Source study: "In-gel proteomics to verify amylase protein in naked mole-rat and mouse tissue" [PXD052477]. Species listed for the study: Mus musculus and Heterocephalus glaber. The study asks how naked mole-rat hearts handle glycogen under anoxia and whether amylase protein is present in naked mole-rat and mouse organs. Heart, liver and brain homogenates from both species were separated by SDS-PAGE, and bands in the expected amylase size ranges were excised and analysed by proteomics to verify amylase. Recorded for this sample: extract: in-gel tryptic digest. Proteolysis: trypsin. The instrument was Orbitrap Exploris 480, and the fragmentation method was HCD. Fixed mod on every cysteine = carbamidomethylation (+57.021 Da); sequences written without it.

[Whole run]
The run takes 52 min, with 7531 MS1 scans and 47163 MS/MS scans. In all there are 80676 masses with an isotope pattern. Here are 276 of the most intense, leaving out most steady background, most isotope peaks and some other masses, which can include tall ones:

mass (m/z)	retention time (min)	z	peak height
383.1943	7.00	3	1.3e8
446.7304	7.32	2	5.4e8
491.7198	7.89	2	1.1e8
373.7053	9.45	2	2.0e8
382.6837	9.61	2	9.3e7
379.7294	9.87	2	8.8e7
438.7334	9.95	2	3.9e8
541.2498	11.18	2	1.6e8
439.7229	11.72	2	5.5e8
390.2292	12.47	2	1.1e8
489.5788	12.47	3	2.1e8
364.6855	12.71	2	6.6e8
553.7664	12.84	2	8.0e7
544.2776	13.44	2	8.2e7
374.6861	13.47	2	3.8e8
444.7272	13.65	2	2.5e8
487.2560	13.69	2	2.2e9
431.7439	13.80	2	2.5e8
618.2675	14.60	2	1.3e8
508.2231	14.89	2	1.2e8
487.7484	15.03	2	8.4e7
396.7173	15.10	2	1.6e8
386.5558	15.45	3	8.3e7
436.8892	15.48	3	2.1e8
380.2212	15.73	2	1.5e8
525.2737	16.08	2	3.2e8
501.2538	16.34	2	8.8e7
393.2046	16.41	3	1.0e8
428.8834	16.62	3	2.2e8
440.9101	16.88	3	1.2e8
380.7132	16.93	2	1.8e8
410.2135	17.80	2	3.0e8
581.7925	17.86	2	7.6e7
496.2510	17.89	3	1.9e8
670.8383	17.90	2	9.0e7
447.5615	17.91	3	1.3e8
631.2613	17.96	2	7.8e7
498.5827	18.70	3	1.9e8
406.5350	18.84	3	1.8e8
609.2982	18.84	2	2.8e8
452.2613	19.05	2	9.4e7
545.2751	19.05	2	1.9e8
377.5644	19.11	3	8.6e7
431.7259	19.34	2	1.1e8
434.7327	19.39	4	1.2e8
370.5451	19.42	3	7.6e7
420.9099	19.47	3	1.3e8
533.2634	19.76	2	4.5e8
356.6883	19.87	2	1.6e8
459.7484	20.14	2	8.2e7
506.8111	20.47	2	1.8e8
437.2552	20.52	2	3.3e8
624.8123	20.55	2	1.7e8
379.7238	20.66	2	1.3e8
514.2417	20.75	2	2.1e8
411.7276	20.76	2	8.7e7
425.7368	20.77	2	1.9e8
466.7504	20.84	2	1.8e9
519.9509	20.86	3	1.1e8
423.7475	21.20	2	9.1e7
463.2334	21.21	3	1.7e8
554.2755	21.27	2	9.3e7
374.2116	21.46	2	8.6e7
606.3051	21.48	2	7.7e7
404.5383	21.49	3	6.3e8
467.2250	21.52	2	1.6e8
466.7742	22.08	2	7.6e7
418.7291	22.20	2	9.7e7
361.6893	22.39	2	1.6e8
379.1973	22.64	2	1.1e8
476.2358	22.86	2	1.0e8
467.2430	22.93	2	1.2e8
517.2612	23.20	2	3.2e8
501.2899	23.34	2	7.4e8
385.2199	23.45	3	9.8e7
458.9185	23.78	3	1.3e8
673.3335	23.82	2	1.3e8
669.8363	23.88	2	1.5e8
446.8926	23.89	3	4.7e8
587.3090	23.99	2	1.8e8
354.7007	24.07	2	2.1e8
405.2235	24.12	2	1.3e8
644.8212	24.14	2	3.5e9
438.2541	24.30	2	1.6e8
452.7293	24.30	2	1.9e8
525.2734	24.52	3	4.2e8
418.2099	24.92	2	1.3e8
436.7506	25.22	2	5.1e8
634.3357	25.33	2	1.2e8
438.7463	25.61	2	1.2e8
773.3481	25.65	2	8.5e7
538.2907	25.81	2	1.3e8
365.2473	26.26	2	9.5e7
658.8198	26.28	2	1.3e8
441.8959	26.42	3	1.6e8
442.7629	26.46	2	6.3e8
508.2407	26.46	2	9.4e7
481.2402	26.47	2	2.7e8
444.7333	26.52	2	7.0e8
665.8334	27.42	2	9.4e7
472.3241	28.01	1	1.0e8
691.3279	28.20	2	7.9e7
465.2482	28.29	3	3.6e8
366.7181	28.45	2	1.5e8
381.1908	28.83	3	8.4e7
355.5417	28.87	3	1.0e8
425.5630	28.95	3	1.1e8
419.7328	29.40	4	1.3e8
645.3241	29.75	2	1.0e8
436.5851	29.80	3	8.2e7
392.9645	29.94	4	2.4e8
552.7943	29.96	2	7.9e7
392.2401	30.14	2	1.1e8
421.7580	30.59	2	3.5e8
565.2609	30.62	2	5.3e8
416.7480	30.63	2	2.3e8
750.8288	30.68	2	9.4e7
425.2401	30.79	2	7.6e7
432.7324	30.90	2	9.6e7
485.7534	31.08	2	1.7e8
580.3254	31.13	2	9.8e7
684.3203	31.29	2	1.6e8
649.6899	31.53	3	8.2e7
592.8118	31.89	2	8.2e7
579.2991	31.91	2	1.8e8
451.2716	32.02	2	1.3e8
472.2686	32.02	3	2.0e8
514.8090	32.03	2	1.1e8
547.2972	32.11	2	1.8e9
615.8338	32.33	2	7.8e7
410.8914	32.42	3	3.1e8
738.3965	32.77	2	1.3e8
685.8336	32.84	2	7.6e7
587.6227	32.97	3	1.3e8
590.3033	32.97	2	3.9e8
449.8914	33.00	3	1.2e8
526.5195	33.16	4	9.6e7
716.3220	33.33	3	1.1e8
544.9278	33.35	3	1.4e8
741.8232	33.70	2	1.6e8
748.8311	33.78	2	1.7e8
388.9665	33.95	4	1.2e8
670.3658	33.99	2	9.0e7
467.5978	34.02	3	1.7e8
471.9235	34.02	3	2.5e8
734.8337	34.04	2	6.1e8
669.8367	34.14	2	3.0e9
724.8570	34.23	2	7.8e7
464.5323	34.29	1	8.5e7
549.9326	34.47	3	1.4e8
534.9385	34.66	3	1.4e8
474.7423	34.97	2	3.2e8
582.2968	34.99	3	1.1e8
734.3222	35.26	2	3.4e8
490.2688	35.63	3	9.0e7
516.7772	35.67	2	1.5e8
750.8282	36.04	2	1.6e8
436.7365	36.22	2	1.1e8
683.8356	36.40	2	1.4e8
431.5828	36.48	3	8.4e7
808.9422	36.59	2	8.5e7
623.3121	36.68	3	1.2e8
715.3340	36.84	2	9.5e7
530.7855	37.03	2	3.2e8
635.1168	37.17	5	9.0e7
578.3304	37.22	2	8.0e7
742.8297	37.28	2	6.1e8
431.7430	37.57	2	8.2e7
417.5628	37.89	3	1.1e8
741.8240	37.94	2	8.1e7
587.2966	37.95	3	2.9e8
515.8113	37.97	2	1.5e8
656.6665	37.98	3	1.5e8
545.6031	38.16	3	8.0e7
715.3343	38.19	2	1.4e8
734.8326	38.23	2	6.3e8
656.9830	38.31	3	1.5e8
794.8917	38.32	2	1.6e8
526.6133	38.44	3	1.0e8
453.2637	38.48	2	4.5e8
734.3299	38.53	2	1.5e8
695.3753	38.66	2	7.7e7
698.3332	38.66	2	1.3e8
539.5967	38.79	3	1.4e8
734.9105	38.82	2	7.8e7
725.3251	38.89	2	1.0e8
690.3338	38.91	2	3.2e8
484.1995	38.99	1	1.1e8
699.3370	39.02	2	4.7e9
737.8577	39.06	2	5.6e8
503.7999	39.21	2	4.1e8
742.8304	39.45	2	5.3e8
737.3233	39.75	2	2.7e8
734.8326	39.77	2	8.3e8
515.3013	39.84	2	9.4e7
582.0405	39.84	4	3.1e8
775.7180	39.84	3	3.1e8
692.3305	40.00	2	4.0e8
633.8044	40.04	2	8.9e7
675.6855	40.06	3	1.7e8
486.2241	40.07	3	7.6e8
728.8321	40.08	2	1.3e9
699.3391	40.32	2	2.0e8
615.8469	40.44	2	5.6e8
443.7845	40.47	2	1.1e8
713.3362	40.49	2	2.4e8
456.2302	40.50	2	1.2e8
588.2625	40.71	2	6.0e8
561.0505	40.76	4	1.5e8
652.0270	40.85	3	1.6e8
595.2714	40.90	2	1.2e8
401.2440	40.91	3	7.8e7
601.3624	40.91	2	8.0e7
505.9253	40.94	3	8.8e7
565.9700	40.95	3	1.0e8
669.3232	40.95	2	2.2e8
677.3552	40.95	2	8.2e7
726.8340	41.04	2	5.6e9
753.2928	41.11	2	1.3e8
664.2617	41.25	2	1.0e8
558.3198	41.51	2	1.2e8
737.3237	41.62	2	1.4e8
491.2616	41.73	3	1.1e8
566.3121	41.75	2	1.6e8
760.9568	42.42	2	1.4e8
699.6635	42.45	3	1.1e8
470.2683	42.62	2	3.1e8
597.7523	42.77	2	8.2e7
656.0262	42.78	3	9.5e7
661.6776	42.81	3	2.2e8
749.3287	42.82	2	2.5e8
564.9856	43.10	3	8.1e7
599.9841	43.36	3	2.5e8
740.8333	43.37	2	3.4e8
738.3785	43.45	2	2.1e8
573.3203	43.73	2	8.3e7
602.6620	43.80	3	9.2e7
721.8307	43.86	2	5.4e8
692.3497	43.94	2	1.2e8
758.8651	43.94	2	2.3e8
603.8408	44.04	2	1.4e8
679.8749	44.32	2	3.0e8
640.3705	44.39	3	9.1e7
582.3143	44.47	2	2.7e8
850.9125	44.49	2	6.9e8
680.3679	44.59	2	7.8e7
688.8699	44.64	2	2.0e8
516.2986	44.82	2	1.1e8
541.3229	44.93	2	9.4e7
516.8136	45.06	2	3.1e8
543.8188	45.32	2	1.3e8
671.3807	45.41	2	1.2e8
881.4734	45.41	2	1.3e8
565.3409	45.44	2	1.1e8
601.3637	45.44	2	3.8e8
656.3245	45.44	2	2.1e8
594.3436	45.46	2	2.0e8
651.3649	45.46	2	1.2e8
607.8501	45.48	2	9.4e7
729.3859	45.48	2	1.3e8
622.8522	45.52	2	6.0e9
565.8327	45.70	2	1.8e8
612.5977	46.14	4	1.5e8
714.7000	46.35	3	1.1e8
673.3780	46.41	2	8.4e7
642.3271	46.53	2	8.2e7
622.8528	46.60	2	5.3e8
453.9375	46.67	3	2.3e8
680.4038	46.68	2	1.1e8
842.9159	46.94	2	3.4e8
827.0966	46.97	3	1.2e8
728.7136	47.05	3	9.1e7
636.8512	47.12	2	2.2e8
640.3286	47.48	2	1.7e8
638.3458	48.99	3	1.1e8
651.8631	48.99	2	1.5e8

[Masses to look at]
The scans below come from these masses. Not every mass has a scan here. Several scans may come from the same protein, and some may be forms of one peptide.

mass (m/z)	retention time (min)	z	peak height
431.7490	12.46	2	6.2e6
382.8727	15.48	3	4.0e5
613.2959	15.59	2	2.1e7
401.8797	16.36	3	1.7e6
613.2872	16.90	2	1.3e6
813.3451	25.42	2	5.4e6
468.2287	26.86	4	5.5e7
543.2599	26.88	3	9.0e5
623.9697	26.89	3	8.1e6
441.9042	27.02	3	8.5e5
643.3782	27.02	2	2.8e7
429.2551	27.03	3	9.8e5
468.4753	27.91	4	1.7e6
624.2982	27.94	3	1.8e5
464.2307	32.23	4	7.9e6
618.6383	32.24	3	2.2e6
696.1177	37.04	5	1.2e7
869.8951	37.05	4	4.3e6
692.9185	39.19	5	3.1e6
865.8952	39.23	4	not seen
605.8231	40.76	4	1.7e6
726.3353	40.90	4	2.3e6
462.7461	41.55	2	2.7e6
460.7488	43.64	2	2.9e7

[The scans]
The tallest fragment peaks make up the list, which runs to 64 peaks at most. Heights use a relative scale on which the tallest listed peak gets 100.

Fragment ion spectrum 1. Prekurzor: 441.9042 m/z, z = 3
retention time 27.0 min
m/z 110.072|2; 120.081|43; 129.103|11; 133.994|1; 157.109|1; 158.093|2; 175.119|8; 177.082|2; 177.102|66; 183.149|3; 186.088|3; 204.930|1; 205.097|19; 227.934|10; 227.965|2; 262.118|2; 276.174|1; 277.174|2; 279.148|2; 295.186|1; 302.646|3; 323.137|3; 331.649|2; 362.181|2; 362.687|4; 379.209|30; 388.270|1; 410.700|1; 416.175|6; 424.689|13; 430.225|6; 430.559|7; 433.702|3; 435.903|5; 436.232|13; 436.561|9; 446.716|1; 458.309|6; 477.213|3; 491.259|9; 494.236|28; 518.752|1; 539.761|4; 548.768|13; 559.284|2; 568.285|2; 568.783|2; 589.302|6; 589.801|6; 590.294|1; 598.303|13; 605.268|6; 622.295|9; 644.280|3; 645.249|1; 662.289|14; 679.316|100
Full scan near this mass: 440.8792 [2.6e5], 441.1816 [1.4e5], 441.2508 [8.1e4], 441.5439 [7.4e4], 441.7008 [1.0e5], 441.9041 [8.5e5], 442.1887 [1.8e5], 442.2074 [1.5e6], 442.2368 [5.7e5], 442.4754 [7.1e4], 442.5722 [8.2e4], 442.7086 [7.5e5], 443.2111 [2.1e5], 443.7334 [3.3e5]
Ions assigned: y1 +R = 175.119, y4 +AVL = 458.309, y6(2+) +VE[Cation:Ca] = 362.687, y8(2+) +KE = 491.259, y9(2+) +D = 548.768, y10(2+) +V = 598.303, b7(2+) = 433.702, b9(2+) +AV = 518.752, y1-18 = 157.109, y1-17 = 158.093, y9-18(2+) = 539.761, y10-18(2+) = 589.302, b7-18(2+) = 424.689, precursor-18(3+) = 435.903, precursor-17(3+) = 436.232, y10-18(2+) isotope = 589.801
Assignment: KVDKEVEAVLR plus a calcium ion in place of two protons (+37.947 Da), site not determined
Match probability: 90%
From: Carboxymethylenebutenolidase homolog (Cmbl, G5B709, Heterocephalus glaber)

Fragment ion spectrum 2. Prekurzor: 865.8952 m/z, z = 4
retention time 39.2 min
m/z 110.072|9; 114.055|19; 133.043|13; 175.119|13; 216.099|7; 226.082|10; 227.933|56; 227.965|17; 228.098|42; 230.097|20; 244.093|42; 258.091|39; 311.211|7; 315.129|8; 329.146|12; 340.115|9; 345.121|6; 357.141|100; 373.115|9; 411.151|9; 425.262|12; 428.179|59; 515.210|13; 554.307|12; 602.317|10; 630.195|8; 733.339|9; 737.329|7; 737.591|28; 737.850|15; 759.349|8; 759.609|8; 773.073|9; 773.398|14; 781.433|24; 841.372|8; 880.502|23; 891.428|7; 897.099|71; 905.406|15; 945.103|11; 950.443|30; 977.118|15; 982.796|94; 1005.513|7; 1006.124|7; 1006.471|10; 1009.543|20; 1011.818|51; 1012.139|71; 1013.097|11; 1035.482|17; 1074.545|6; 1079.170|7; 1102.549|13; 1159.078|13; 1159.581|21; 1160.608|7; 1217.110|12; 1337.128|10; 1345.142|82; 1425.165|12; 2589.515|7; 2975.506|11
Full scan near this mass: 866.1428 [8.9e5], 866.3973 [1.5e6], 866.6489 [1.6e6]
Ions assigned: y1 +R = 175.119, y3 +HI = 425.262, y4 +E = 554.307, y6 +QV = 781.433, y7 +V = 880.502, y8 +E = 1009.543, y10(2+) +GH = 602.317, y17(2+) = 1005.513, y19(2+) +GH = 1102.549, y20(2+) +I = 1159.078, y23(2+) +PCD = 1345.142, y23(3+) = 897.099, y24(2+) +C = 1425.165, y24(3+) = 950.443, y25(3+) +P = 982.796, y27(3+) +AS = 1035.482, b1 +[Acetyl]-A = 114.055, b2 +N = 228.098, b3 +E = 357.141, b4 +A = 428.179, b5 +S = 515.210, b3-17 = 340.115, b4-17 = 411.151, a3 = 329.146, internal NE-28 = 216.099, internal NE-18 = 226.082, internal PC-28 = 230.097, internal NE = 244.093, internal PC = 258.091, internal NEA = 315.129, internal SPC = 345.121, Imm-H = 110.072, Imm-C(cam) = 133.043, y20(2+) isotope = 1159.581
Assignment: [Acetyl]-ANEASPCPCDIGHRLEYGGMGHEVQVEHIR
Match probability: 99%
From: Carboxymethylenebutenolidase homolog (Cmbl, G5B709, Heterocephalus glaber)

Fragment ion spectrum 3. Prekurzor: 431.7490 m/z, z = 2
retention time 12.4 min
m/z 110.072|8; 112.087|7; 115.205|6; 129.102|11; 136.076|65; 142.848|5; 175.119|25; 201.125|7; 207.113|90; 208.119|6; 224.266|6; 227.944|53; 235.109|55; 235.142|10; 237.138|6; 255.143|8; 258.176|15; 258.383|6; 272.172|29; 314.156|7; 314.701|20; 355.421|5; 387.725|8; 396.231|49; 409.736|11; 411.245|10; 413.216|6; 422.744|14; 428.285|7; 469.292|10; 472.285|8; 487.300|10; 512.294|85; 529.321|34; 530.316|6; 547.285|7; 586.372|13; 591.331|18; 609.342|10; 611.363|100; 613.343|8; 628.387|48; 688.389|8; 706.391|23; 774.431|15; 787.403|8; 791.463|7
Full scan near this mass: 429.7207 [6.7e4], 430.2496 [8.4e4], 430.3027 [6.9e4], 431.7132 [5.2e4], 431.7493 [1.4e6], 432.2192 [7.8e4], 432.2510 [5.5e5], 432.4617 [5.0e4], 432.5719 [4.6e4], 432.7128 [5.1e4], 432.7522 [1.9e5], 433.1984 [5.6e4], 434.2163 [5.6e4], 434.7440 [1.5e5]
Ions assigned: y1 +R = 175.119, y2 +P = 272.172, y4 +TR = 529.321, y5 +V = 628.387, y5(2+) = 314.701, y6 +Y = 791.463, y6(2+) = 396.231, b2 +AY = 235.109, b5 +VTR = 591.331, b6 +P = 688.389, y2-17 = 255.143, y3-17 = 411.245, y4-17 = 512.294, y5-17 = 611.363, y6-17 = 774.431, a2 = 207.113, precursor-18(2+) = 422.744, internal VT = 201.125, Imm-R-17 = 112.087, Imm-Y = 136.076
Assignment: AYVTRPR
Match probability: 98%
From: Carboxymethylenebutenolidase homolog (Cmbl, G5B709, Heterocephalus glaber)

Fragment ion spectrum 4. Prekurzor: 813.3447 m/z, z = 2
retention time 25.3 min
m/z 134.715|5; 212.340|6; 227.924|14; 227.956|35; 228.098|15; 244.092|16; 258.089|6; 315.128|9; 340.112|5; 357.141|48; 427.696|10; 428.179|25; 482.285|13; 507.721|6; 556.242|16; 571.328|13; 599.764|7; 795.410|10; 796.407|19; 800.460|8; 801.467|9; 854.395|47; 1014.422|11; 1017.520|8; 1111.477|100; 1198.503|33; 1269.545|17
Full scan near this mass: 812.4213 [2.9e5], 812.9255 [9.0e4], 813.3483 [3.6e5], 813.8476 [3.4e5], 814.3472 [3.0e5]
Against scan 2, this peptide measures about 1834.88 Da lighter. The peaks in common include that scan's b2, b3 and b4. Moved by the same mass, divided by the ion's charge: scan 2's y23(2+) to 427.696 (y7(2+) here), y24(2+) to 507.721 (y8(2+) here).
Ions assigned: y4 = 482.285, y7 +PCD = 854.395, y7(2+) = 427.696, y8 +C = 1014.422, y8(2+) = 507.721, y9 +P = 1111.477, y9(2+) = 556.242, y10 +S = 1198.503, y10(2+) = 599.764, y11 +A = 1269.545, b2 +[Acetyl]-AN = 228.098, b3 +E = 357.141, b4 +A = 428.179, b3-17 = 340.112, internal NE = 244.092, internal PC = 258.089, internal NEA = 315.128
Assignment: [Acetyl]-ANEASPCPCDIGHR
Match probability: 99%
From: Carboxymethylenebutenolidase homolog (Cmbl, G5B709, Heterocephalus glaber)

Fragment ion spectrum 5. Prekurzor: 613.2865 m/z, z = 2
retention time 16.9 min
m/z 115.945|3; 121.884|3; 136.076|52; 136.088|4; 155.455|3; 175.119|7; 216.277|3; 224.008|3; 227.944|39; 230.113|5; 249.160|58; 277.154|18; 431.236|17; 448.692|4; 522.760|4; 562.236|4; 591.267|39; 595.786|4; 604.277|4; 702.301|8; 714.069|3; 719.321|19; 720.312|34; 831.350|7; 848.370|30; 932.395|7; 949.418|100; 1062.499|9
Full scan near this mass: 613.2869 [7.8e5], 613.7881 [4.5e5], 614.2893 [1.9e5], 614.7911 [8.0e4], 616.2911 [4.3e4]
Ions assigned: y1 +R = 175.119, y4 +GAQ = 431.236, y5 +C = 591.267, y6 +Q[Deamidated] = 720.312, y7 +Q = 848.370, y8 +T = 949.418, y9 +L = 1062.499, b2 +YL = 277.154, y7-17 = 831.350, y8-17 = 932.395, a2 = 249.160, precursor-18(2+) = 604.277, internal TQ = 230.113, Imm-Y = 136.076
Assignment: YLTQQ[Deamidated]CGAQR
Match probability: 85%
Other possibilities: YLTQ[Deamidated]QCGAQR, 15%
From: Carboxymethylenebutenolidase homolog (Cmbl, G5B709, Heterocephalus glaber)

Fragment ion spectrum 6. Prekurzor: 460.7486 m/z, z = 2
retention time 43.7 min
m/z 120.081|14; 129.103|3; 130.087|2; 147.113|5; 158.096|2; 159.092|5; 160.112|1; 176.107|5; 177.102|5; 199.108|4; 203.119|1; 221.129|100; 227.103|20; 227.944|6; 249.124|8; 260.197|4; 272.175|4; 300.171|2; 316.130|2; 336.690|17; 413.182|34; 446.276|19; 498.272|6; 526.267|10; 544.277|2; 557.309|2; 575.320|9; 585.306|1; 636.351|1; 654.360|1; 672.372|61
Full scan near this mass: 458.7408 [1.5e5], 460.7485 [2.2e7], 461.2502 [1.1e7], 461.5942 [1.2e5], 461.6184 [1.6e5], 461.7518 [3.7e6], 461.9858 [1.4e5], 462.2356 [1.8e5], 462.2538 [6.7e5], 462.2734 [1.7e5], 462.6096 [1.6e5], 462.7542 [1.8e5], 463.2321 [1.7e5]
Ions assigned: y1 +K = 147.113, y2 +L = 260.197, y3 +W = 446.276, y4 +E = 575.320, y5 +P = 672.372, y5(2+) = 336.690, b2 +TF = 249.124, y1-18 = 129.103, y1-17 = 130.087, y4-18 = 557.309, y5-18 = 654.360, a2 = 221.129, internal PE-28 = 199.108, internal PE = 227.103, internal WL-28 = 272.175, internal WL = 300.171, internal EW = 316.130, internal PEW = 413.182, internal PEWL = 526.267, Imm-F = 120.081, Imm-W = 159.092
Assignment: TFPEWLK
Match probability: 99%
From: Carboxymethylenebutenolidase homolog (Cmbl, G5B709, Heterocephalus glaber)

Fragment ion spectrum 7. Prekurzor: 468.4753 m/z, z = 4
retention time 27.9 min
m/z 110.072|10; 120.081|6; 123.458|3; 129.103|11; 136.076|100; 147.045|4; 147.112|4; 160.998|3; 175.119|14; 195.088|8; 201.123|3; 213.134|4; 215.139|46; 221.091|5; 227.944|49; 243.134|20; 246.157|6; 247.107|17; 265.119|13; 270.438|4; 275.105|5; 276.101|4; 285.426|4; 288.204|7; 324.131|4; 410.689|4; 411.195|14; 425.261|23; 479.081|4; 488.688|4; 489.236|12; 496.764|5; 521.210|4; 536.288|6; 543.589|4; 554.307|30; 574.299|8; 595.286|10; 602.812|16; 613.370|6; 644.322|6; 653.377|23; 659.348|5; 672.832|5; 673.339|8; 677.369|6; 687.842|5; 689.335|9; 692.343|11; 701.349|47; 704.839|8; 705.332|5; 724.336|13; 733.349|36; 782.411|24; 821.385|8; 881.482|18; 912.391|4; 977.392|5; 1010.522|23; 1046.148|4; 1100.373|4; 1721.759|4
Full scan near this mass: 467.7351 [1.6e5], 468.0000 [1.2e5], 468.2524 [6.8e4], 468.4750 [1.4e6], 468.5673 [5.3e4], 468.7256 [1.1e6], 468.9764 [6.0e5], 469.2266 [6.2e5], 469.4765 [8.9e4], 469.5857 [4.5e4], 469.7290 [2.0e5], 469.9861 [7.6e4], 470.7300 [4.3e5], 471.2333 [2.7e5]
Against scan 2, this peptide measures about 1589.68 Da lighter. Recurring here: that scan's y1, y3 and y4.
Ions assigned: y1 +R = 175.119, y2 +I = 288.204, y3 +H = 425.261, y3(2+) = 213.134, y4 +E = 554.307, y5 +V = 653.377, y6 +Q[Deamidated] = 782.411, y7 +V = 881.482, y8 +E = 1010.522, y9(2+) +H = 574.299, y10(2+) +G = 602.812, y12(2+) +GM[Oxidation] = 704.839, y13(2+) +G = 733.349, y13(3+) = 489.236, y14(3+) +Y = 543.589, b2 +LE = 243.134, y4-18 = 536.288, y8-18(2+) = 496.764, y13-64(2+) = 701.349, y13-18(2+) = 724.336, a2 = 215.139, internal GH = 195.088, internal YG = 221.091, internal GHE = 324.131, Imm-H = 110.072, Imm-Y = 136.076
Assignment: LEYGGM[Oxidation]GHEVQ[Deamidated]VEHIR
Match probability: 99%
From: Carboxymethylenebutenolidase homolog (Cmbl, G5B709, Heterocephalus glaber)

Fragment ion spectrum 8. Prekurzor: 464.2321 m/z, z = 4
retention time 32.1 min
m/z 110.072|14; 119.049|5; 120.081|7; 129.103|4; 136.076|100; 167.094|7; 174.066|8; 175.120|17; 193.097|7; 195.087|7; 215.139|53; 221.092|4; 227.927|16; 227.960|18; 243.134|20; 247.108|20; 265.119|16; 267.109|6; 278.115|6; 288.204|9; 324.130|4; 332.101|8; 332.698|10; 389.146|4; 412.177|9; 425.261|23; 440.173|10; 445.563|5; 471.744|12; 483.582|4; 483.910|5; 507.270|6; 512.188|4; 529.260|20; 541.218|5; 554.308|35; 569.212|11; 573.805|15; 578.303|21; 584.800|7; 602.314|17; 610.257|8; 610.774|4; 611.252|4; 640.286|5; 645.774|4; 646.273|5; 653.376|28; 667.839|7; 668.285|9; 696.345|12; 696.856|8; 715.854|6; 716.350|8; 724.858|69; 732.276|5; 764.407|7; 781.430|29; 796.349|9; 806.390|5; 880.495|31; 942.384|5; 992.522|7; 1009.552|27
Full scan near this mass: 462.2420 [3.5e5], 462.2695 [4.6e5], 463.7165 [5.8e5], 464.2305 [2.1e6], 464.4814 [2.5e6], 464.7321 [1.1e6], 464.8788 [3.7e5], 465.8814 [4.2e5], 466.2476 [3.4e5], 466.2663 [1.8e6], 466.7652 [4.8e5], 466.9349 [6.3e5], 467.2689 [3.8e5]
Against scan 7, the neutral mass is about 16.97 Da lighter. The peaks in common include that scan's b2, y1, y2, y3, y4 and y5. Shifted by that mass, divided by the ion's charge: that scan's y12(2+) to 696.345, y13(2+) to 724.858, y13(3+) to 483.582.
Ions assigned: y1 +R = 175.120, y2 +I = 288.204, y3 +H = 425.261, y4 +E = 554.308, y5 +V = 653.376, y6 +Q = 781.430, y7 +V = 880.495, y8 +E = 1009.552, y9(2+) +H = 573.805, y10(2+) +G = 602.314, y11(2+) +M = 667.839, y11(3+) = 445.563, y12(2+) +G = 696.345, y13(2+) +G = 724.858, y13(3+) = 483.582, y14(2+) +Y = 806.390, b2 +LE = 243.134, y6-17 = 764.407, y8-17 = 992.522, y13-18(2+) = 715.854, y13-17(2+) = 716.350, a2 = 215.139, internal GH-28 = 167.094, internal YG-28 = 193.097, internal GH = 195.087, internal YG = 221.092, internal HE = 267.109, internal YGG = 278.115, internal GHE = 324.130, Imm-H = 110.072, Imm-Y = 136.076
Assignment: LEYGGMGHEVQVEHIR
Match probability: 99%
From: Carboxymethylenebutenolidase homolog (Cmbl, G5B709, Heterocephalus glaber)

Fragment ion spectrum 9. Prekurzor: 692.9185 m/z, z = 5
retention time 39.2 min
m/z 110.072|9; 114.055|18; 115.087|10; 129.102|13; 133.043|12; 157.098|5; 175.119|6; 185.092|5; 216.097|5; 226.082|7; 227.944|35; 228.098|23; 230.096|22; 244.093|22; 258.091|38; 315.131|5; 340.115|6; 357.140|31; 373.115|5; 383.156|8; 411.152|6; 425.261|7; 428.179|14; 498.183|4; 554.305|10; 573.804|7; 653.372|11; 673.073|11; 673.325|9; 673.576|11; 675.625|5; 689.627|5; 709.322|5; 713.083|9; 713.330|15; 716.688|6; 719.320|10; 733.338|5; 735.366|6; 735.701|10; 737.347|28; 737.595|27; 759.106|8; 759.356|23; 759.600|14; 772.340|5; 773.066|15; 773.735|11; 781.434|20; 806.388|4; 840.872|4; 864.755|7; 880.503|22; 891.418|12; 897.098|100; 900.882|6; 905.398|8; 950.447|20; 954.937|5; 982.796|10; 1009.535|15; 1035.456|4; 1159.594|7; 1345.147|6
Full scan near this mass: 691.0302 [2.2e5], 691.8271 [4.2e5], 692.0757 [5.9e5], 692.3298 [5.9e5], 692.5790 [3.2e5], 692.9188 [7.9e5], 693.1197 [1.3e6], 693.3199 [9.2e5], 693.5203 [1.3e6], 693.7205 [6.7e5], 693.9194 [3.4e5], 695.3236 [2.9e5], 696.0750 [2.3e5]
Same neutral mass as scan 2, at another charge and at about the same time. The peaks in common include that scan's y4, y6, y7, y8, y23(2+), y23(3+), y24(3+) and y25(3+).
Ions assigned: y1 +R = 175.119, y3 +HI = 425.261, y4 +E = 554.305, y5 +V = 653.372, y6 +Q = 781.434, y7 +V = 880.503, y8 +E = 1009.535, y9(2+) +H = 573.804, y14(2+) = 806.388, y19(3+) = 735.366, y20(3+) +I = 773.066, y22(3+) +CD = 864.755, y23(2+) +P = 1345.147, y23(3+) = 897.098, y24(3+) +C = 950.447, y25(3+) +P = 982.796, b1 +[Acetyl]-A = 114.055, b2 +N = 228.098, b3 +E = 357.140, b4 +A = 428.179, b18(2+) = 1035.456, b21(3+) +GMG = 772.340, b3-17 = 340.115, b4-17 = 411.152, b5-17 = 498.183, internal SP-28 = 157.098, internal SP = 185.092, internal NE-28 = 216.097, internal NE-18 = 226.082, internal PC-28 = 230.096, internal NE = 244.093, internal PC = 258.091, internal NEA = 315.131, Imm-H = 110.072, Imm-C(cam) = 133.043, y19(3+) isotope = 735.701
Assignment: [Acetyl]-ANEASPCPCDIGHRLEYGGMGHEVQVEHIR
Match probability: 99%
From: Carboxymethylenebutenolidase homolog (Cmbl, G5B709, Heterocephalus glaber)

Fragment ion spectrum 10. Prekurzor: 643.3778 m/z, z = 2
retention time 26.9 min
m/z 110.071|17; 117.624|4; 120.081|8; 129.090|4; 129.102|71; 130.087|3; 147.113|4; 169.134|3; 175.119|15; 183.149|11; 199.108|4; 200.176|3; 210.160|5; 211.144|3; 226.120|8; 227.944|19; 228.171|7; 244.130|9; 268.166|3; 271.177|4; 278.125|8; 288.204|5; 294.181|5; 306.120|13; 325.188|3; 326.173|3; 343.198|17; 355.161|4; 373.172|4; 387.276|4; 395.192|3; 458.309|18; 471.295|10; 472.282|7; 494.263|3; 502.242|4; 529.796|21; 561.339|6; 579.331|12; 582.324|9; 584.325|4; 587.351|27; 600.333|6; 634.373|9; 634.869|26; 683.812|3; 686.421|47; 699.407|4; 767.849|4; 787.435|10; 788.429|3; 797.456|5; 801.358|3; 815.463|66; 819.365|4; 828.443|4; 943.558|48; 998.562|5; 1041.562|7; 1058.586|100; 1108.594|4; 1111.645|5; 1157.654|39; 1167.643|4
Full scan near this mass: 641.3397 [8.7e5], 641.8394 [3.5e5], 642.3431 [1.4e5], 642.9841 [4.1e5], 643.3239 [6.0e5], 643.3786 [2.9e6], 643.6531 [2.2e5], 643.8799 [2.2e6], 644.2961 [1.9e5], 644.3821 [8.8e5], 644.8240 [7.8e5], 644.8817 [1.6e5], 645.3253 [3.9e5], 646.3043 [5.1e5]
Against scan 1, the neutral mass is about 37.95 Da lighter. Recurring here: that scan's y1 and y4. Shifted by that mass, divided by the ion's charge: that scan's y8(2+) to 472.282, y9(2+) to 529.796, y10(2+) to 579.331.
Ions assigned: y1 +R = 175.119, y2 +L = 288.204, y3 +V = 387.276, y4 +A = 458.309, y5 +E = 587.351, y5(2+) = 294.181, y6 +V = 686.421, y7 +E = 815.463, y8 +K = 943.558, y8(2+) = 472.282, y9 +D = 1058.586, y9(2+) = 529.796, y10 +V = 1157.654, y10(2+) = 579.331, b2 +KV = 228.171, b3 +D = 343.198, b4 +K = 471.295, b5 +E = 600.333, b6 +V = 699.407, b7 +E = 828.443, b9 +AV = 998.562, b10 +L = 1111.645, y2-17 = 271.177, y7-18 = 797.456, y9-17 = 1041.562, b2-18 = 210.160, b2-17 = 211.144, b3-18 = 325.188, b3-17 = 326.173, b5-18 = 582.324, a2 = 200.176, precursor-18(2+) = 634.373, precursor-17(2+) = 634.869, internal DK = 244.130, internal DKE-18 = 355.161, internal DKE = 373.172
Assignment: KVDKEVEAVLR
Match probability: 99%
From: Carboxymethylenebutenolidase homolog (Cmbl, G5B709, Heterocephalus glaber)

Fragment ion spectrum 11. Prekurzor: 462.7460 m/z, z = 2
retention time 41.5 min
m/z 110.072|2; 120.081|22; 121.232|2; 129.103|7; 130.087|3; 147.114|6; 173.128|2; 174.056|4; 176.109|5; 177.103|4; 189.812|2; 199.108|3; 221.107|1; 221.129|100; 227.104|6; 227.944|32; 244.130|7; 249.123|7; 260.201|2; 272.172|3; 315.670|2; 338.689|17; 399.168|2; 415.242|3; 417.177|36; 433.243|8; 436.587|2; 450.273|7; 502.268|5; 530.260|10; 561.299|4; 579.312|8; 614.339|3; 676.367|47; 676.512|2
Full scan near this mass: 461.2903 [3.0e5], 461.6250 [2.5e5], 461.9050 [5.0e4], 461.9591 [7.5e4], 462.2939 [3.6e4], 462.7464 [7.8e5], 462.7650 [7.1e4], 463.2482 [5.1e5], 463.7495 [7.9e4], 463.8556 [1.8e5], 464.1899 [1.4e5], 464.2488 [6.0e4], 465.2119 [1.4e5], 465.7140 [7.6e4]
Compared with scan 6, the neutral mass is about 3.99 Da heavier. The peaks in common include that scan's b2, y1 and y2. Shifted by that mass, divided by the ion's charge: scan 6's y3 to 450.273, y4 to 579.312, y5 to 676.367, y5(2+) to 338.689.
Ions assigned: y1 +K = 147.114, y2 +L = 260.201, y3 +W[Trp->Kynurenin] = 450.273, y4 +E = 579.312, y5 +P = 676.367, y5(2+) = 338.689, b2 +TF = 249.123, y1-18 = 129.103, y1-17 = 130.087, y3-17 = 433.243, y4-18 = 561.299, a2 = 221.129, internal PE-28 = 199.108, internal PE = 227.104, internal PEW[Trp->Kynurenin]-18 = 399.168, internal PEW[Trp->Kynurenin] = 417.177, internal PEW[Trp->Kynurenin]L = 530.260, Imm-F = 120.081
Assignment: TFPEW[Trp->Kynurenin]LK
Match probability: 90%
From: Carboxymethylenebutenolidase homolog (Cmbl, G5B709, Heterocephalus glaber)

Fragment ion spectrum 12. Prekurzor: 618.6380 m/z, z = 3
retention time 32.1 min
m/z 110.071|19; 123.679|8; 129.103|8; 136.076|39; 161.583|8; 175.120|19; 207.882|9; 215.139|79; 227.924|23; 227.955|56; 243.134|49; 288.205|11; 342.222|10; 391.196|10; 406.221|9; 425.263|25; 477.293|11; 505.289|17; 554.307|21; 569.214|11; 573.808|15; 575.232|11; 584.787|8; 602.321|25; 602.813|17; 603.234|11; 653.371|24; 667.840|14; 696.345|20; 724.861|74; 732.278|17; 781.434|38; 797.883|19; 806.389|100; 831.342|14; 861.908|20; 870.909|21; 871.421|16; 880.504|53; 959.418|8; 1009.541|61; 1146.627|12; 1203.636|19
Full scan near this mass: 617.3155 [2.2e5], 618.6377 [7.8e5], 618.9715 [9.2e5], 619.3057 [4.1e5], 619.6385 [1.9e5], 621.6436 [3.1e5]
Same neutral mass as scan 8, at another charge and at about the same time. Shared peaks include that scan's y7, y8, y9(2+), y10(2+), y11(2+), y12(2+), y13(2+) and y14(2+).
Ions assigned: y1 +R = 175.120, y2 +I = 288.205, y3 +H = 425.263, y4 +E = 554.307, y5 +V = 653.371, y6 +Q = 781.434, y7 +V = 880.504, y8 +E = 1009.541, y9(2+) +H = 573.808, y10 +G = 1203.636, y10(2+) = 602.321, y11(2+) +M = 667.840, y12(2+) +G = 696.345, y13(2+) +G = 724.861, y14(2+) +Y = 806.389, y15(2+) +E = 870.909, b2 +LE = 243.134, y14-17(2+) = 797.883, y15-18(2+) = 861.908, a2 = 215.139, Imm-H = 110.071, Imm-Y = 136.076
Assignment: LEYGGMGHEVQVEHIR
Match probability: 99%
From: Carboxymethylenebutenolidase homolog (Cmbl, G5B709, Heterocephalus glaber)

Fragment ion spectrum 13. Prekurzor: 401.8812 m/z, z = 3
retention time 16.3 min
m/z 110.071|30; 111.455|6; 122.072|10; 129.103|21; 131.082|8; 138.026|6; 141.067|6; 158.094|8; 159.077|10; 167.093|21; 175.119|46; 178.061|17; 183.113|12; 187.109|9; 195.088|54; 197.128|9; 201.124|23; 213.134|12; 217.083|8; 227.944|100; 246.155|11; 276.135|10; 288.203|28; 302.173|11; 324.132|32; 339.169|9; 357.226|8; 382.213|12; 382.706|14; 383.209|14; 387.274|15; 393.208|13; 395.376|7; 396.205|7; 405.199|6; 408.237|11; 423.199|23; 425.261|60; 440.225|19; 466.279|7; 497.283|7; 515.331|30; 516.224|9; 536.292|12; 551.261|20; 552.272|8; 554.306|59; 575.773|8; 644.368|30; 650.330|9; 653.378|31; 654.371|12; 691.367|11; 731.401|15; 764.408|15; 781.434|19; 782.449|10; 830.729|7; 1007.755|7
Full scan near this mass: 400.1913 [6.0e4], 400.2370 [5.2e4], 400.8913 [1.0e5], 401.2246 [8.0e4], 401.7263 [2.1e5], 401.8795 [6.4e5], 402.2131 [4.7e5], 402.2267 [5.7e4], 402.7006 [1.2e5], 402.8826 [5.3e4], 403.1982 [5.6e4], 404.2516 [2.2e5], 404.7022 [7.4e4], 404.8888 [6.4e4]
Against scan 12, this peptide measures about 650.27 Da lighter. Recurring here: scan 12's y1, y2, y3, y4, y5 and y6.
Ions assigned: y1 +R = 175.119, y2 +I = 288.203, y3 +H = 425.261, y3(2+) = 213.134, y4 +E = 554.306, y5 +V = 653.378, y6 +Q = 781.434, b2 +GH = 195.088, b3 +E = 324.132, b4 +V = 423.199, b5 +Q = 551.261, b5(2+) = 276.135, b6 +V = 650.330, y1-17 = 158.094, y3-17 = 408.237, y4-18 = 536.292, y6-17 = 764.408, y6-18(2+) = 382.213, y6-17(2+) = 382.706, a2 = 167.093, precursor-17(3+) = 396.205, Imm-H = 110.071
Assignment: GHEVQVEHIR
Match probability: 99%
From: Carboxymethylenebutenolidase homolog (Cmbl, G5B709, Heterocephalus glaber)

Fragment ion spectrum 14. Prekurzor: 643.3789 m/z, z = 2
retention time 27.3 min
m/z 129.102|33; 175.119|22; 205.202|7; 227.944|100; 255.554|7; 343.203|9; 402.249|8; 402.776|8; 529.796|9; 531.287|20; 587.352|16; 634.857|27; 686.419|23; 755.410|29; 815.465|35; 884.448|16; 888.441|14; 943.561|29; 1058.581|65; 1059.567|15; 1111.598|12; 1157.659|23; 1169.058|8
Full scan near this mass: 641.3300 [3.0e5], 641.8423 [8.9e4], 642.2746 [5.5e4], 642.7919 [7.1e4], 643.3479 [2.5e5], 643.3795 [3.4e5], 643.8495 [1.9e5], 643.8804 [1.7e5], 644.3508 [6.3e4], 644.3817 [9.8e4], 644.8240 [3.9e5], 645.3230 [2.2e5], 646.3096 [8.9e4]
The same precursor as scan 10 and at about the same time. The peaks in common include scan 10's y1, y5, y6, y7, y8, y9, y9(2+) and y10.
Ions assigned: y1 +R = 175.119, y5 = 587.352, y6 +V = 686.419, y7 +E = 815.465, y8 +K = 943.561, y9 +D = 1058.581, y9(2+) = 529.796, y10 +V = 1157.659, b3 +KVD = 343.203, precursor-17(2+) = 634.857
Assignment: KVDKEVEAVLR
Match probability: 99%
From: Carboxymethylenebutenolidase homolog (Cmbl, G5B709, Heterocephalus glaber)

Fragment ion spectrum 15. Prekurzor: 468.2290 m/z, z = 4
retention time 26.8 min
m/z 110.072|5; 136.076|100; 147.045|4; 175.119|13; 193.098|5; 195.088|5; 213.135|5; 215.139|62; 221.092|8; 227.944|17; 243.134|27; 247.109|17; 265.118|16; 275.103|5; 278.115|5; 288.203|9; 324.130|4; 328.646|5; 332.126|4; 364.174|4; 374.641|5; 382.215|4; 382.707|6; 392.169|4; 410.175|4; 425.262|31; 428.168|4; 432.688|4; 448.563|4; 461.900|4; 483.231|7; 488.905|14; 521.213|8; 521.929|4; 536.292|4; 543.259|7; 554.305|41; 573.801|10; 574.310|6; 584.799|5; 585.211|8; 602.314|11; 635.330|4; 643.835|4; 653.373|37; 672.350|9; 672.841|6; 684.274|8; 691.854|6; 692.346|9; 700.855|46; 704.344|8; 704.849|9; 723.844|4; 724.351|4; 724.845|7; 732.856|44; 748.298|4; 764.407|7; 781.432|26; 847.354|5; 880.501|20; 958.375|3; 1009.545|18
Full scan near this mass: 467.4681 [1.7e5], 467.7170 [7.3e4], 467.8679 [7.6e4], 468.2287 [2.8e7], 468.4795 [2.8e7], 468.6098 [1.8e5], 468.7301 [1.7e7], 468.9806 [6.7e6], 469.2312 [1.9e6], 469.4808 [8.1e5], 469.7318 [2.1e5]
Against scan 7, the neutral mass is about 0.99 Da lighter. The peaks in common include scan 7's b2, y1, y2, y3, y3(2+), y4 and y5. Moved by the same mass, divided by the ion's charge: that scan's y6 to 781.432, y7 to 880.501, y8 to 1009.545, y9(2+) to 573.801, y10(2+) to 602.314.
Ions assigned: y1 +R = 175.119, y2 +I = 288.203, y3 +H = 425.262, y3(2+) = 213.135, y4 +E = 554.305, y5 +V = 653.373, y6 +Q = 781.432, y7 +V = 880.501, y8 +E = 1009.545, y9(2+) +H = 573.801, y10(2+) +G = 602.314, y12(2+) +GM[Oxidation] = 704.344, y13(2+) +G = 732.856, y13(3+) = 488.905, y14(3+) +Y = 543.259, b2 +LE = 243.134, y4-18 = 536.292, y6-17 = 764.407, y6-18(2+) = 382.215, y6-17(2+) = 382.707, y13-64(2+) = 700.855, y13-18(2+) = 723.844, a2 = 215.139, internal YG-28 = 193.098, internal GH = 195.088, internal YG = 221.092, internal YGG = 278.115, internal GHE = 324.130, Imm-H = 110.072, Imm-Y = 136.076, y12(2+) isotope = 704.849, y13-18(2+) isotope = 724.351
Assignment: LEYGGM[Oxidation]GHEVQVEHIR
Match probability: 99%
From: Carboxymethylenebutenolidase homolog (Cmbl, G5B709, Heterocephalus glaber)

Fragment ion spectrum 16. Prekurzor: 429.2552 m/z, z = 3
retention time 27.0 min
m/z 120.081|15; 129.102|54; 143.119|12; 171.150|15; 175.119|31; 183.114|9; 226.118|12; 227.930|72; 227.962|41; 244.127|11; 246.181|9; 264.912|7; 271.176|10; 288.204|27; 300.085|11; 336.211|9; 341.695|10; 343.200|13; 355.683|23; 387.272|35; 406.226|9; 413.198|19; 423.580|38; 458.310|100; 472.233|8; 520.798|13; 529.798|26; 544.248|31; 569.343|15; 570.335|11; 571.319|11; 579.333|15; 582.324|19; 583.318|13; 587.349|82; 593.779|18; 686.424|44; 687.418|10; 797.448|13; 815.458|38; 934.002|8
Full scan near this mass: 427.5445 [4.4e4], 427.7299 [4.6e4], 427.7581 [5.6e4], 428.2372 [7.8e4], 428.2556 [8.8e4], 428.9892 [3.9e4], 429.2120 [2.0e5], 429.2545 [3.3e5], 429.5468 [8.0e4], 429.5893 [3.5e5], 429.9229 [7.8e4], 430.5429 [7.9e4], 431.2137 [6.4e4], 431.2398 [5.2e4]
The same neutral mass as scan 14, in a different charge state and at about the same time. Shared peaks include scan 14's b3, y1, y5, y6, y7 and y9(2+).
Ions assigned: y1 +R = 175.119, y2 +L = 288.204, y3 +V = 387.272, y4 +A = 458.310, y5 +E = 587.349, y6 +V = 686.424, y7 +E = 815.458, y9(2+) +DK = 529.798, y10(2+) +V = 579.333, b3 +KVD = 343.200, y2-17 = 271.176, y5-18 = 569.343, y5-17 = 570.335, y7-18 = 797.448, y9-18(2+) = 520.798, b5-18 = 582.324, b5-17 = 583.318, b6-17(2+) = 341.695, precursor-17(3+) = 423.580
Assignment: KVDKEVEAVLR
Match probability: 99%
From: Carboxymethylenebutenolidase homolog (Cmbl, G5B709, Heterocephalus glaber)

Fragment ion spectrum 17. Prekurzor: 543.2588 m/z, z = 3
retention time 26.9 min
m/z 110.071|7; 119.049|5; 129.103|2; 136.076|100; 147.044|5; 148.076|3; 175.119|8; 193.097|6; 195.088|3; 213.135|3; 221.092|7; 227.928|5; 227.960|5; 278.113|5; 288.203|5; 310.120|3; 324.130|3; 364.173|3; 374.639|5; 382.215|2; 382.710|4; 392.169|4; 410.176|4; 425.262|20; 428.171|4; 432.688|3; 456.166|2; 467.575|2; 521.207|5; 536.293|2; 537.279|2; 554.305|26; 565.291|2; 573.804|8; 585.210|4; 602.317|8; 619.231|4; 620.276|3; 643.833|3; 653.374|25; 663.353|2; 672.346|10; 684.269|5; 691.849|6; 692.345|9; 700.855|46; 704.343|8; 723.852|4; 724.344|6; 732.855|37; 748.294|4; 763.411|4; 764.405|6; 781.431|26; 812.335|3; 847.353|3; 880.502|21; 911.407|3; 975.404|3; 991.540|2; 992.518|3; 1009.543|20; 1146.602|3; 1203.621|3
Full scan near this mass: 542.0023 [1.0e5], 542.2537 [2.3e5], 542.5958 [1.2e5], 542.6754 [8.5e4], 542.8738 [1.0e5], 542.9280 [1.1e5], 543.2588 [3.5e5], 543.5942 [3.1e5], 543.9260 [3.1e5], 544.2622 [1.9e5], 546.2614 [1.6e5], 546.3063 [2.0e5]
Against scan 15, the neutral mass is about 242.13 Da lighter. The two peak together, so the shorter may have broken off the longer in the ion source. Recurring here: that scan's y5, y6, y7, y8, y9(2+), y10(2+), y12(2+) and y13(2+).
Ions assigned: y1 +R = 175.119, y2 +I = 288.203, y3 +H = 425.262, y3(2+) = 213.135, y4 +E = 554.305, y5 +V = 653.374, y6 +Q = 781.431, y7 +V = 880.502, y8 +E = 1009.543, y9 +H = 1146.602, y9(2+) = 573.804, y10 +G = 1203.621, y10(2+) = 602.317, y12(2+) +GM[Oxidation] = 704.343, y13(2+) +G = 732.855, b2 +YG = 221.092, b3 +G = 278.113, b6 +M[Oxidation]GH = 619.231, b6(2+) = 310.120, b7(2+) +E = 374.639, b9 +VQ = 975.404, y4-18 = 536.293, y4-17 = 537.279, y6-17 = 764.405, y6-18(2+) = 382.215, y6-17(2+) = 382.710, y8-18 = 991.540, y8-17 = 992.518, y9-17(2+) = 565.291, y12-64(2+) = 672.346, y13-64(2+) = 700.855, y13-18(2+) = 723.852, y13-17(2+) = 724.344, b9-64 = 911.407, a2 = 193.097, internal GH = 195.088, internal GHE = 324.130, Imm-H = 110.071, Imm-Y = 136.076
Assignment: YGGM[Oxidation]GHEVQVEHIR
Match probability: 99%
From: Carboxymethylenebutenolidase homolog (Cmbl, G5B709, Heterocephalus glaber)

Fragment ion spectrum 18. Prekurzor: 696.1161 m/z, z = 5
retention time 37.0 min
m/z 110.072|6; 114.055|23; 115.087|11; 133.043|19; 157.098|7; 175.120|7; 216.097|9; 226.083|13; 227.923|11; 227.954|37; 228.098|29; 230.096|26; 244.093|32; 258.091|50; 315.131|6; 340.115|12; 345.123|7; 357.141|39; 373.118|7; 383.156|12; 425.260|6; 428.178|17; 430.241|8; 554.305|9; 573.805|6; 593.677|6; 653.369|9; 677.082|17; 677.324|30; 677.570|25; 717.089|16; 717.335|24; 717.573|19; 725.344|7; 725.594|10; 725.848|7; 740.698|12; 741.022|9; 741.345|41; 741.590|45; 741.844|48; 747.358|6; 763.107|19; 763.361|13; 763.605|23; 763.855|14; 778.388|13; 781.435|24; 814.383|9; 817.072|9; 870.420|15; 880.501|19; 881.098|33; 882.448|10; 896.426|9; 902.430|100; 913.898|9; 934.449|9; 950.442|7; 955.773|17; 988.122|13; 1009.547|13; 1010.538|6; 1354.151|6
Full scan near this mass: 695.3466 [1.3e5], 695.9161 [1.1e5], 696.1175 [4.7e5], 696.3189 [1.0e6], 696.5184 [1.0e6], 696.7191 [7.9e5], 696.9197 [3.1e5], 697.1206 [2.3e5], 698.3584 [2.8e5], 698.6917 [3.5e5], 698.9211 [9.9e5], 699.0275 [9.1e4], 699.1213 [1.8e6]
Relative to scan 9, this peptide measures about 15.99 Da heavier. The peaks in common include that scan's y1, y3, y4, y5, y6, y7, y8 and y9(2+). Moved by the same mass, divided by the ion's charge: scan 9's y14(2+) to 814.383, y19(3+) to 740.698, y20(3+) to 778.388, y23(3+) to 902.430, y24(3+) to 955.773.
Ions assigned: y1 +R = 175.120, y3 +HI = 425.260, y4 +E = 554.305, y5 +V = 653.369, y6 +Q = 781.435, y7 +V = 880.501, y8 +E = 1009.547, y9(2+) +H = 573.805, y14(2+) = 814.383, y19(3+) = 740.698, y20(3+) +I = 778.388, y23(3+) +PCD = 902.430, y24(3+) +C = 955.773, y25(3+) +P = 988.122, b1 +[Acetyl]-A = 114.055, b2 +N = 228.098, b3 +E = 357.141, b4 +A = 428.178, b3-17 = 340.115, internal NEA = 315.131, internal SPC = 345.123, internal PCD = 373.118, Imm-H = 110.072, Imm-C(cam) = 133.043
Assignment: [Acetyl]-ANEASPCPCDIGHRLEYGGM[Oxidation]GHEVQVEHIR
Match probability: 99%
From: Carboxymethylenebutenolidase homolog (Cmbl, G5B709, Heterocephalus glaber)

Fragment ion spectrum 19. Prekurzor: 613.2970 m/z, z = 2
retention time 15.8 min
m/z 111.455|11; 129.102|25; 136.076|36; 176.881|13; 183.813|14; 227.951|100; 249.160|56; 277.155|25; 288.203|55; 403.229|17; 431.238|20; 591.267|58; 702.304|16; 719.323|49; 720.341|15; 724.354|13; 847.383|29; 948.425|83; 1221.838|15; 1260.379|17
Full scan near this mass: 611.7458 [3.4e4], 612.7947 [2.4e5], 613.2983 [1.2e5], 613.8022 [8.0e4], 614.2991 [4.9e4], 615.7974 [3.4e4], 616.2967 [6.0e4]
Ions assigned: y4 = 431.238, y5 +C = 591.267, y6 +Q = 719.323, y7 +Q = 847.383, y8 +T = 948.425, b2 +YL = 277.155, y6-17 = 702.304, a2 = 249.160, Imm-Y = 136.076
Assignment: YLTQQCGAQR picked at isotope +1
Match probability: 99%
From: Carboxymethylenebutenolidase homolog (Cmbl, G5B709, Heterocephalus glaber)

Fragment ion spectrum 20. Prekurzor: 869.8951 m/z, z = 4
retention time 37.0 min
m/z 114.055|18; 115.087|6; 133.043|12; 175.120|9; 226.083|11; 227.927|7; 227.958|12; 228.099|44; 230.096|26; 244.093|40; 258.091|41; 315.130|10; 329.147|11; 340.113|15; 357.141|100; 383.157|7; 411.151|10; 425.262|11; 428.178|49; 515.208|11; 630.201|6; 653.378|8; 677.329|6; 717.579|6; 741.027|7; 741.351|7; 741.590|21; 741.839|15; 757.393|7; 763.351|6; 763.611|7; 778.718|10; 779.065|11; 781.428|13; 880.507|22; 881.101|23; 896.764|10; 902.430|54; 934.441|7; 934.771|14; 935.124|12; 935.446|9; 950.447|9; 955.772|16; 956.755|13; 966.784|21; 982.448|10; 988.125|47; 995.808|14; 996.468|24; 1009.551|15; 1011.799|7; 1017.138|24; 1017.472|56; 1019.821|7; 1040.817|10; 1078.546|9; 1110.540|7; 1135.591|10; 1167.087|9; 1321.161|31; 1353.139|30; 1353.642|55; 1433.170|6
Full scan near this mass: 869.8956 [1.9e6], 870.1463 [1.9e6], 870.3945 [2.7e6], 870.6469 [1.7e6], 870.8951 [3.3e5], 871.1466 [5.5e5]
Same neutral mass as scan 18, at another charge and at about the same time. Shared peaks include scan 18's y3, y5, y6, y7, y8, y23(3+), y24(3+) and y25(3+).
Ions assigned: y1 +R = 175.120, y3 +HI = 425.262, y5 +VE = 653.378, y6 +Q = 781.428, y7 +V = 880.507, y8 +E = 1009.551, y16(2+) = 935.446, y19(2+) +GHR = 1110.540, y20(2+) +I = 1167.087, y23(2+) +PCD = 1353.139, y23(3+) = 902.430, y24(2+) +C = 1433.170, y24(3+) = 955.772, y25(3+) +P = 988.125, y26(3+) +S = 1017.138, y27(3+) +A = 1040.817, b1 +[Acetyl]-A = 114.055, b2 +N = 228.099, b3 +E = 357.141, b4 +A = 428.178, b5 +S = 515.208, y19-64(2+) = 1078.546, b3-17 = 340.113, b4-17 = 411.151, a3 = 329.147, internal NE-18 = 226.083, internal PC-28 = 230.096, internal NE = 244.093, internal PC = 258.091, internal NEA = 315.130, internal PCPCD = 630.201, Imm-C(cam) = 133.043, y26(3+) isotope = 1017.472, y23(2+) isotope = 1353.642
Assignment: [Acetyl]-ANEASPCPCDIGHRLEYGGM[Oxidation]GHEVQVEHIR
Match probability: 99%
From: Carboxymethylenebutenolidase homolog (Cmbl, G5B709, Heterocephalus glaber)

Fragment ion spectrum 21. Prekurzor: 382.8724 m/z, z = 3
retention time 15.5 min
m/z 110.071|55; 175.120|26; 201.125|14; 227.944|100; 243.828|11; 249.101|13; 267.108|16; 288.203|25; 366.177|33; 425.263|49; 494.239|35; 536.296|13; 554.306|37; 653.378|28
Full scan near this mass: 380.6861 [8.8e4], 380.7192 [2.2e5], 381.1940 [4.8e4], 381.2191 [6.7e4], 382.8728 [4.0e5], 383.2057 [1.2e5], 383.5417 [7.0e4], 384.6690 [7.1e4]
Relative to scan 13, this peptide measures about 57.03 Da lighter. The peaks in common include scan 13's y1, y2, y3, y4 and y5. Shifted by that mass: that scan's b3 to 267.108 (b2 here), b4 to 366.177 (b3 here), b5 to 494.239 (b4 here).
Ions assigned: y1 +R = 175.120, y2 +I = 288.203, y3 +H = 425.263, y4 +E = 554.306, y5 +V = 653.378, b2 +HE = 267.108, b3 +V = 366.177, b4 +Q = 494.239, y4-18 = 536.296, b2-18 = 249.101, Imm-H = 110.071
Assignment: HEVQVEHIR
Match probability: 99%
From: Carboxymethylenebutenolidase homolog (Cmbl, G5B709, Heterocephalus glaber)

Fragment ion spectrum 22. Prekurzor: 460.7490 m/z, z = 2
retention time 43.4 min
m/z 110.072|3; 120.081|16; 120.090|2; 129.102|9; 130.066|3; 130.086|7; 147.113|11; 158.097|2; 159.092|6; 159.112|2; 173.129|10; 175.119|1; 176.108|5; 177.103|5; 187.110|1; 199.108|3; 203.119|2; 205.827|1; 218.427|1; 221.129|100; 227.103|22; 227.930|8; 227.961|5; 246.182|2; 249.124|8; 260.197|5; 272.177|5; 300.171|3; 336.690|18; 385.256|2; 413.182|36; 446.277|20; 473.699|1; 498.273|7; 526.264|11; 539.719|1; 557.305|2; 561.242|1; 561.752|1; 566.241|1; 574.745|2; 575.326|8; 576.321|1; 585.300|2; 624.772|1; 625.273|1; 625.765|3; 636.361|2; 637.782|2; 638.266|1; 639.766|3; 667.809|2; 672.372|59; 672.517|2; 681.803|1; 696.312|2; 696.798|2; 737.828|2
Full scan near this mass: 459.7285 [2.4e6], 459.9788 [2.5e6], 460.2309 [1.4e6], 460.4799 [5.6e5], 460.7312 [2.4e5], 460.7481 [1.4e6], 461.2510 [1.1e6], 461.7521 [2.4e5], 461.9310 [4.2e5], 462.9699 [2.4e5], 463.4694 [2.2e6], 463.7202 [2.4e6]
The same precursor as scan 6 and at about the same time. Shared peaks include scan 6's b2, y1, y2, y3, y5 and y5(2+).
Ions assigned: y1 +K = 147.113, y2 +L = 260.197, y3 +W = 446.277, y5 +PE = 672.372, y5(2+) = 336.690, b2 +TF = 249.124, y1-18 = 129.102, y1-17 = 130.086, y4-18 = 557.305, a2 = 221.129, internal PE-28 = 199.108, internal PE = 227.103, internal WL-28 = 272.177, internal WL = 300.171, internal PEW = 413.182, internal PEWL = 526.264, Imm-F = 120.081, Imm-W = 159.092
Assignment: TFPEWLK
Match probability: 95%
From: Carboxymethylenebutenolidase homolog (Cmbl, G5B709, Heterocephalus glaber)

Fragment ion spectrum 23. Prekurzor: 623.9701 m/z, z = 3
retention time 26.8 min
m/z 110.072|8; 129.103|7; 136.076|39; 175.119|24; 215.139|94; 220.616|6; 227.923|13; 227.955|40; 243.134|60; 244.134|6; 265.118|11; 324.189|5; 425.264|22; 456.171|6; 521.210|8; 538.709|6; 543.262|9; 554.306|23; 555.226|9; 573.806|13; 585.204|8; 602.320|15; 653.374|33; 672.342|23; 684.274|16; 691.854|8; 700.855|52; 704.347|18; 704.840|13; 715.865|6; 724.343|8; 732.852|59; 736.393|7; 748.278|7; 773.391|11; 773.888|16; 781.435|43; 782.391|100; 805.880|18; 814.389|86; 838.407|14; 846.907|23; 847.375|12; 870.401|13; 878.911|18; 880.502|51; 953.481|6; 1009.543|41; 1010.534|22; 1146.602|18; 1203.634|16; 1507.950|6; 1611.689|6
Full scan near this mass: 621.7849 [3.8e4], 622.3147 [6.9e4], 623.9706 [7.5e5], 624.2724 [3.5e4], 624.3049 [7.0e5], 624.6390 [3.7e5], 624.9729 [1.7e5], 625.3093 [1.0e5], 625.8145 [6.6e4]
Same neutral mass as scan 15, at another charge and at about the same time. The peaks in common include scan 15's y6, y7, y8, y9(2+), y10(2+), y12(2+), y13(2+) and y14(3+).
Ions assigned: y1 +R = 175.119, y3 +HI = 425.264, y4 +E = 554.306, y5 +V = 653.374, y6 +Q = 781.435, y7 +V = 880.502, y8 +E = 1009.543, y9 +H = 1146.602, y9(2+) = 573.806, y10 +G = 1203.634, y10(2+) = 602.320, y12(2+) +GM[Oxidation] = 704.347, y13(2+) +G = 732.852, y14(2+) +Y = 814.389, y14(3+) = 543.262, y15(2+) +E = 878.911, b2 +LE = 243.134, y12-64(2+) = 672.342, y13-64(2+) = 700.855, y13-17(2+) = 724.343, y14-64(2+) = 782.391, y14-17(2+) = 805.880, y15-64(2+) = 846.907, y15-17(2+) = 870.401, a2 = 215.139, Imm-H = 110.072, Imm-Y = 136.076
Assignment: LEYGGM[Oxidation]GHEVQVEHIR
Match probability: 99%
From: Carboxymethylenebutenolidase homolog (Cmbl, G5B709, Heterocephalus glaber)

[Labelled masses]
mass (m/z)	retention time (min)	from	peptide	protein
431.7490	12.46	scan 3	AYVTRPR	Cmbl
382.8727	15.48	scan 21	HEVQVEHIR	Cmbl
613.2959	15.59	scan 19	YLTQQCGAQR picked at isotope +1	Cmbl
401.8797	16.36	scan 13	GHEVQVEHIR	Cmbl
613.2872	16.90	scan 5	YLTQQ[Deamidated]CGAQR (site uncertain)	Cmbl
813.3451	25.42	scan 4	[Acetyl]-ANEASPCPCDIGHR	Cmbl
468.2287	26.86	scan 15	LEYGGM[Oxidation]GHEVQVEHIR	Cmbl
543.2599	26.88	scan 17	YGGM[Oxidation]GHEVQVEHIR	Cmbl
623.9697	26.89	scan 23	LEYGGM[Oxidation]GHEVQVEHIR	Cmbl
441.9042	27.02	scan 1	KVDKEVEAVLR, carrying a calcium ion in place of two protons (+37.947 Da) at an undetermined site	Cmbl
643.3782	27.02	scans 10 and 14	KVDKEVEAVLR	Cmbl
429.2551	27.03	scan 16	KVDKEVEAVLR	Cmbl
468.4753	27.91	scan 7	LEYGGM[Oxidation]GHEVQ[Deamidated]VEHIR	Cmbl
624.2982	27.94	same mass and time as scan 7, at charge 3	LEYGGM[Oxidation]GHEVQ[Deamidated]VEHIR	Cmbl
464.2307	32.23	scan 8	LEYGGMGHEVQVEHIR	Cmbl
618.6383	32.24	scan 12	LEYGGMGHEVQVEHIR	Cmbl
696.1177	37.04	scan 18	[Acetyl]-ANEASPCPCDIGHRLEYGGM[Oxidation]GHEVQVEHIR	Cmbl
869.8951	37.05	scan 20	[Acetyl]-ANEASPCPCDIGHRLEYGGM[Oxidation]GHEVQVEHIR	Cmbl
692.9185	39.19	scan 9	[Acetyl]-ANEASPCPCDIGHRLEYGGMGHEVQVEHIR	Cmbl
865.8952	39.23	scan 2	[Acetyl]-ANEASPCPCDIGHRLEYGGMGHEVQVEHIR	Cmbl
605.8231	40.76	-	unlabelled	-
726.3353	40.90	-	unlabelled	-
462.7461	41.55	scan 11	TFPEW[Trp->Kynurenin]LK	Cmbl
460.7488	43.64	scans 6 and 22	TFPEWLK	Cmbl

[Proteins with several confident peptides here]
- Scans 1, 2, 3, 4, 5, 6, 7, 8, 9, 10, 11, 12, 13, 14, 15, 16, 17, 18, 19, 20, 21, 22 and 23: 10 peptides of Carboxymethylenebutenolidase homolog (Cmbl, G5B709, Heterocephalus glaber). These scans cover residues 2-38, 93-99 and 105-125 of its 245 residues.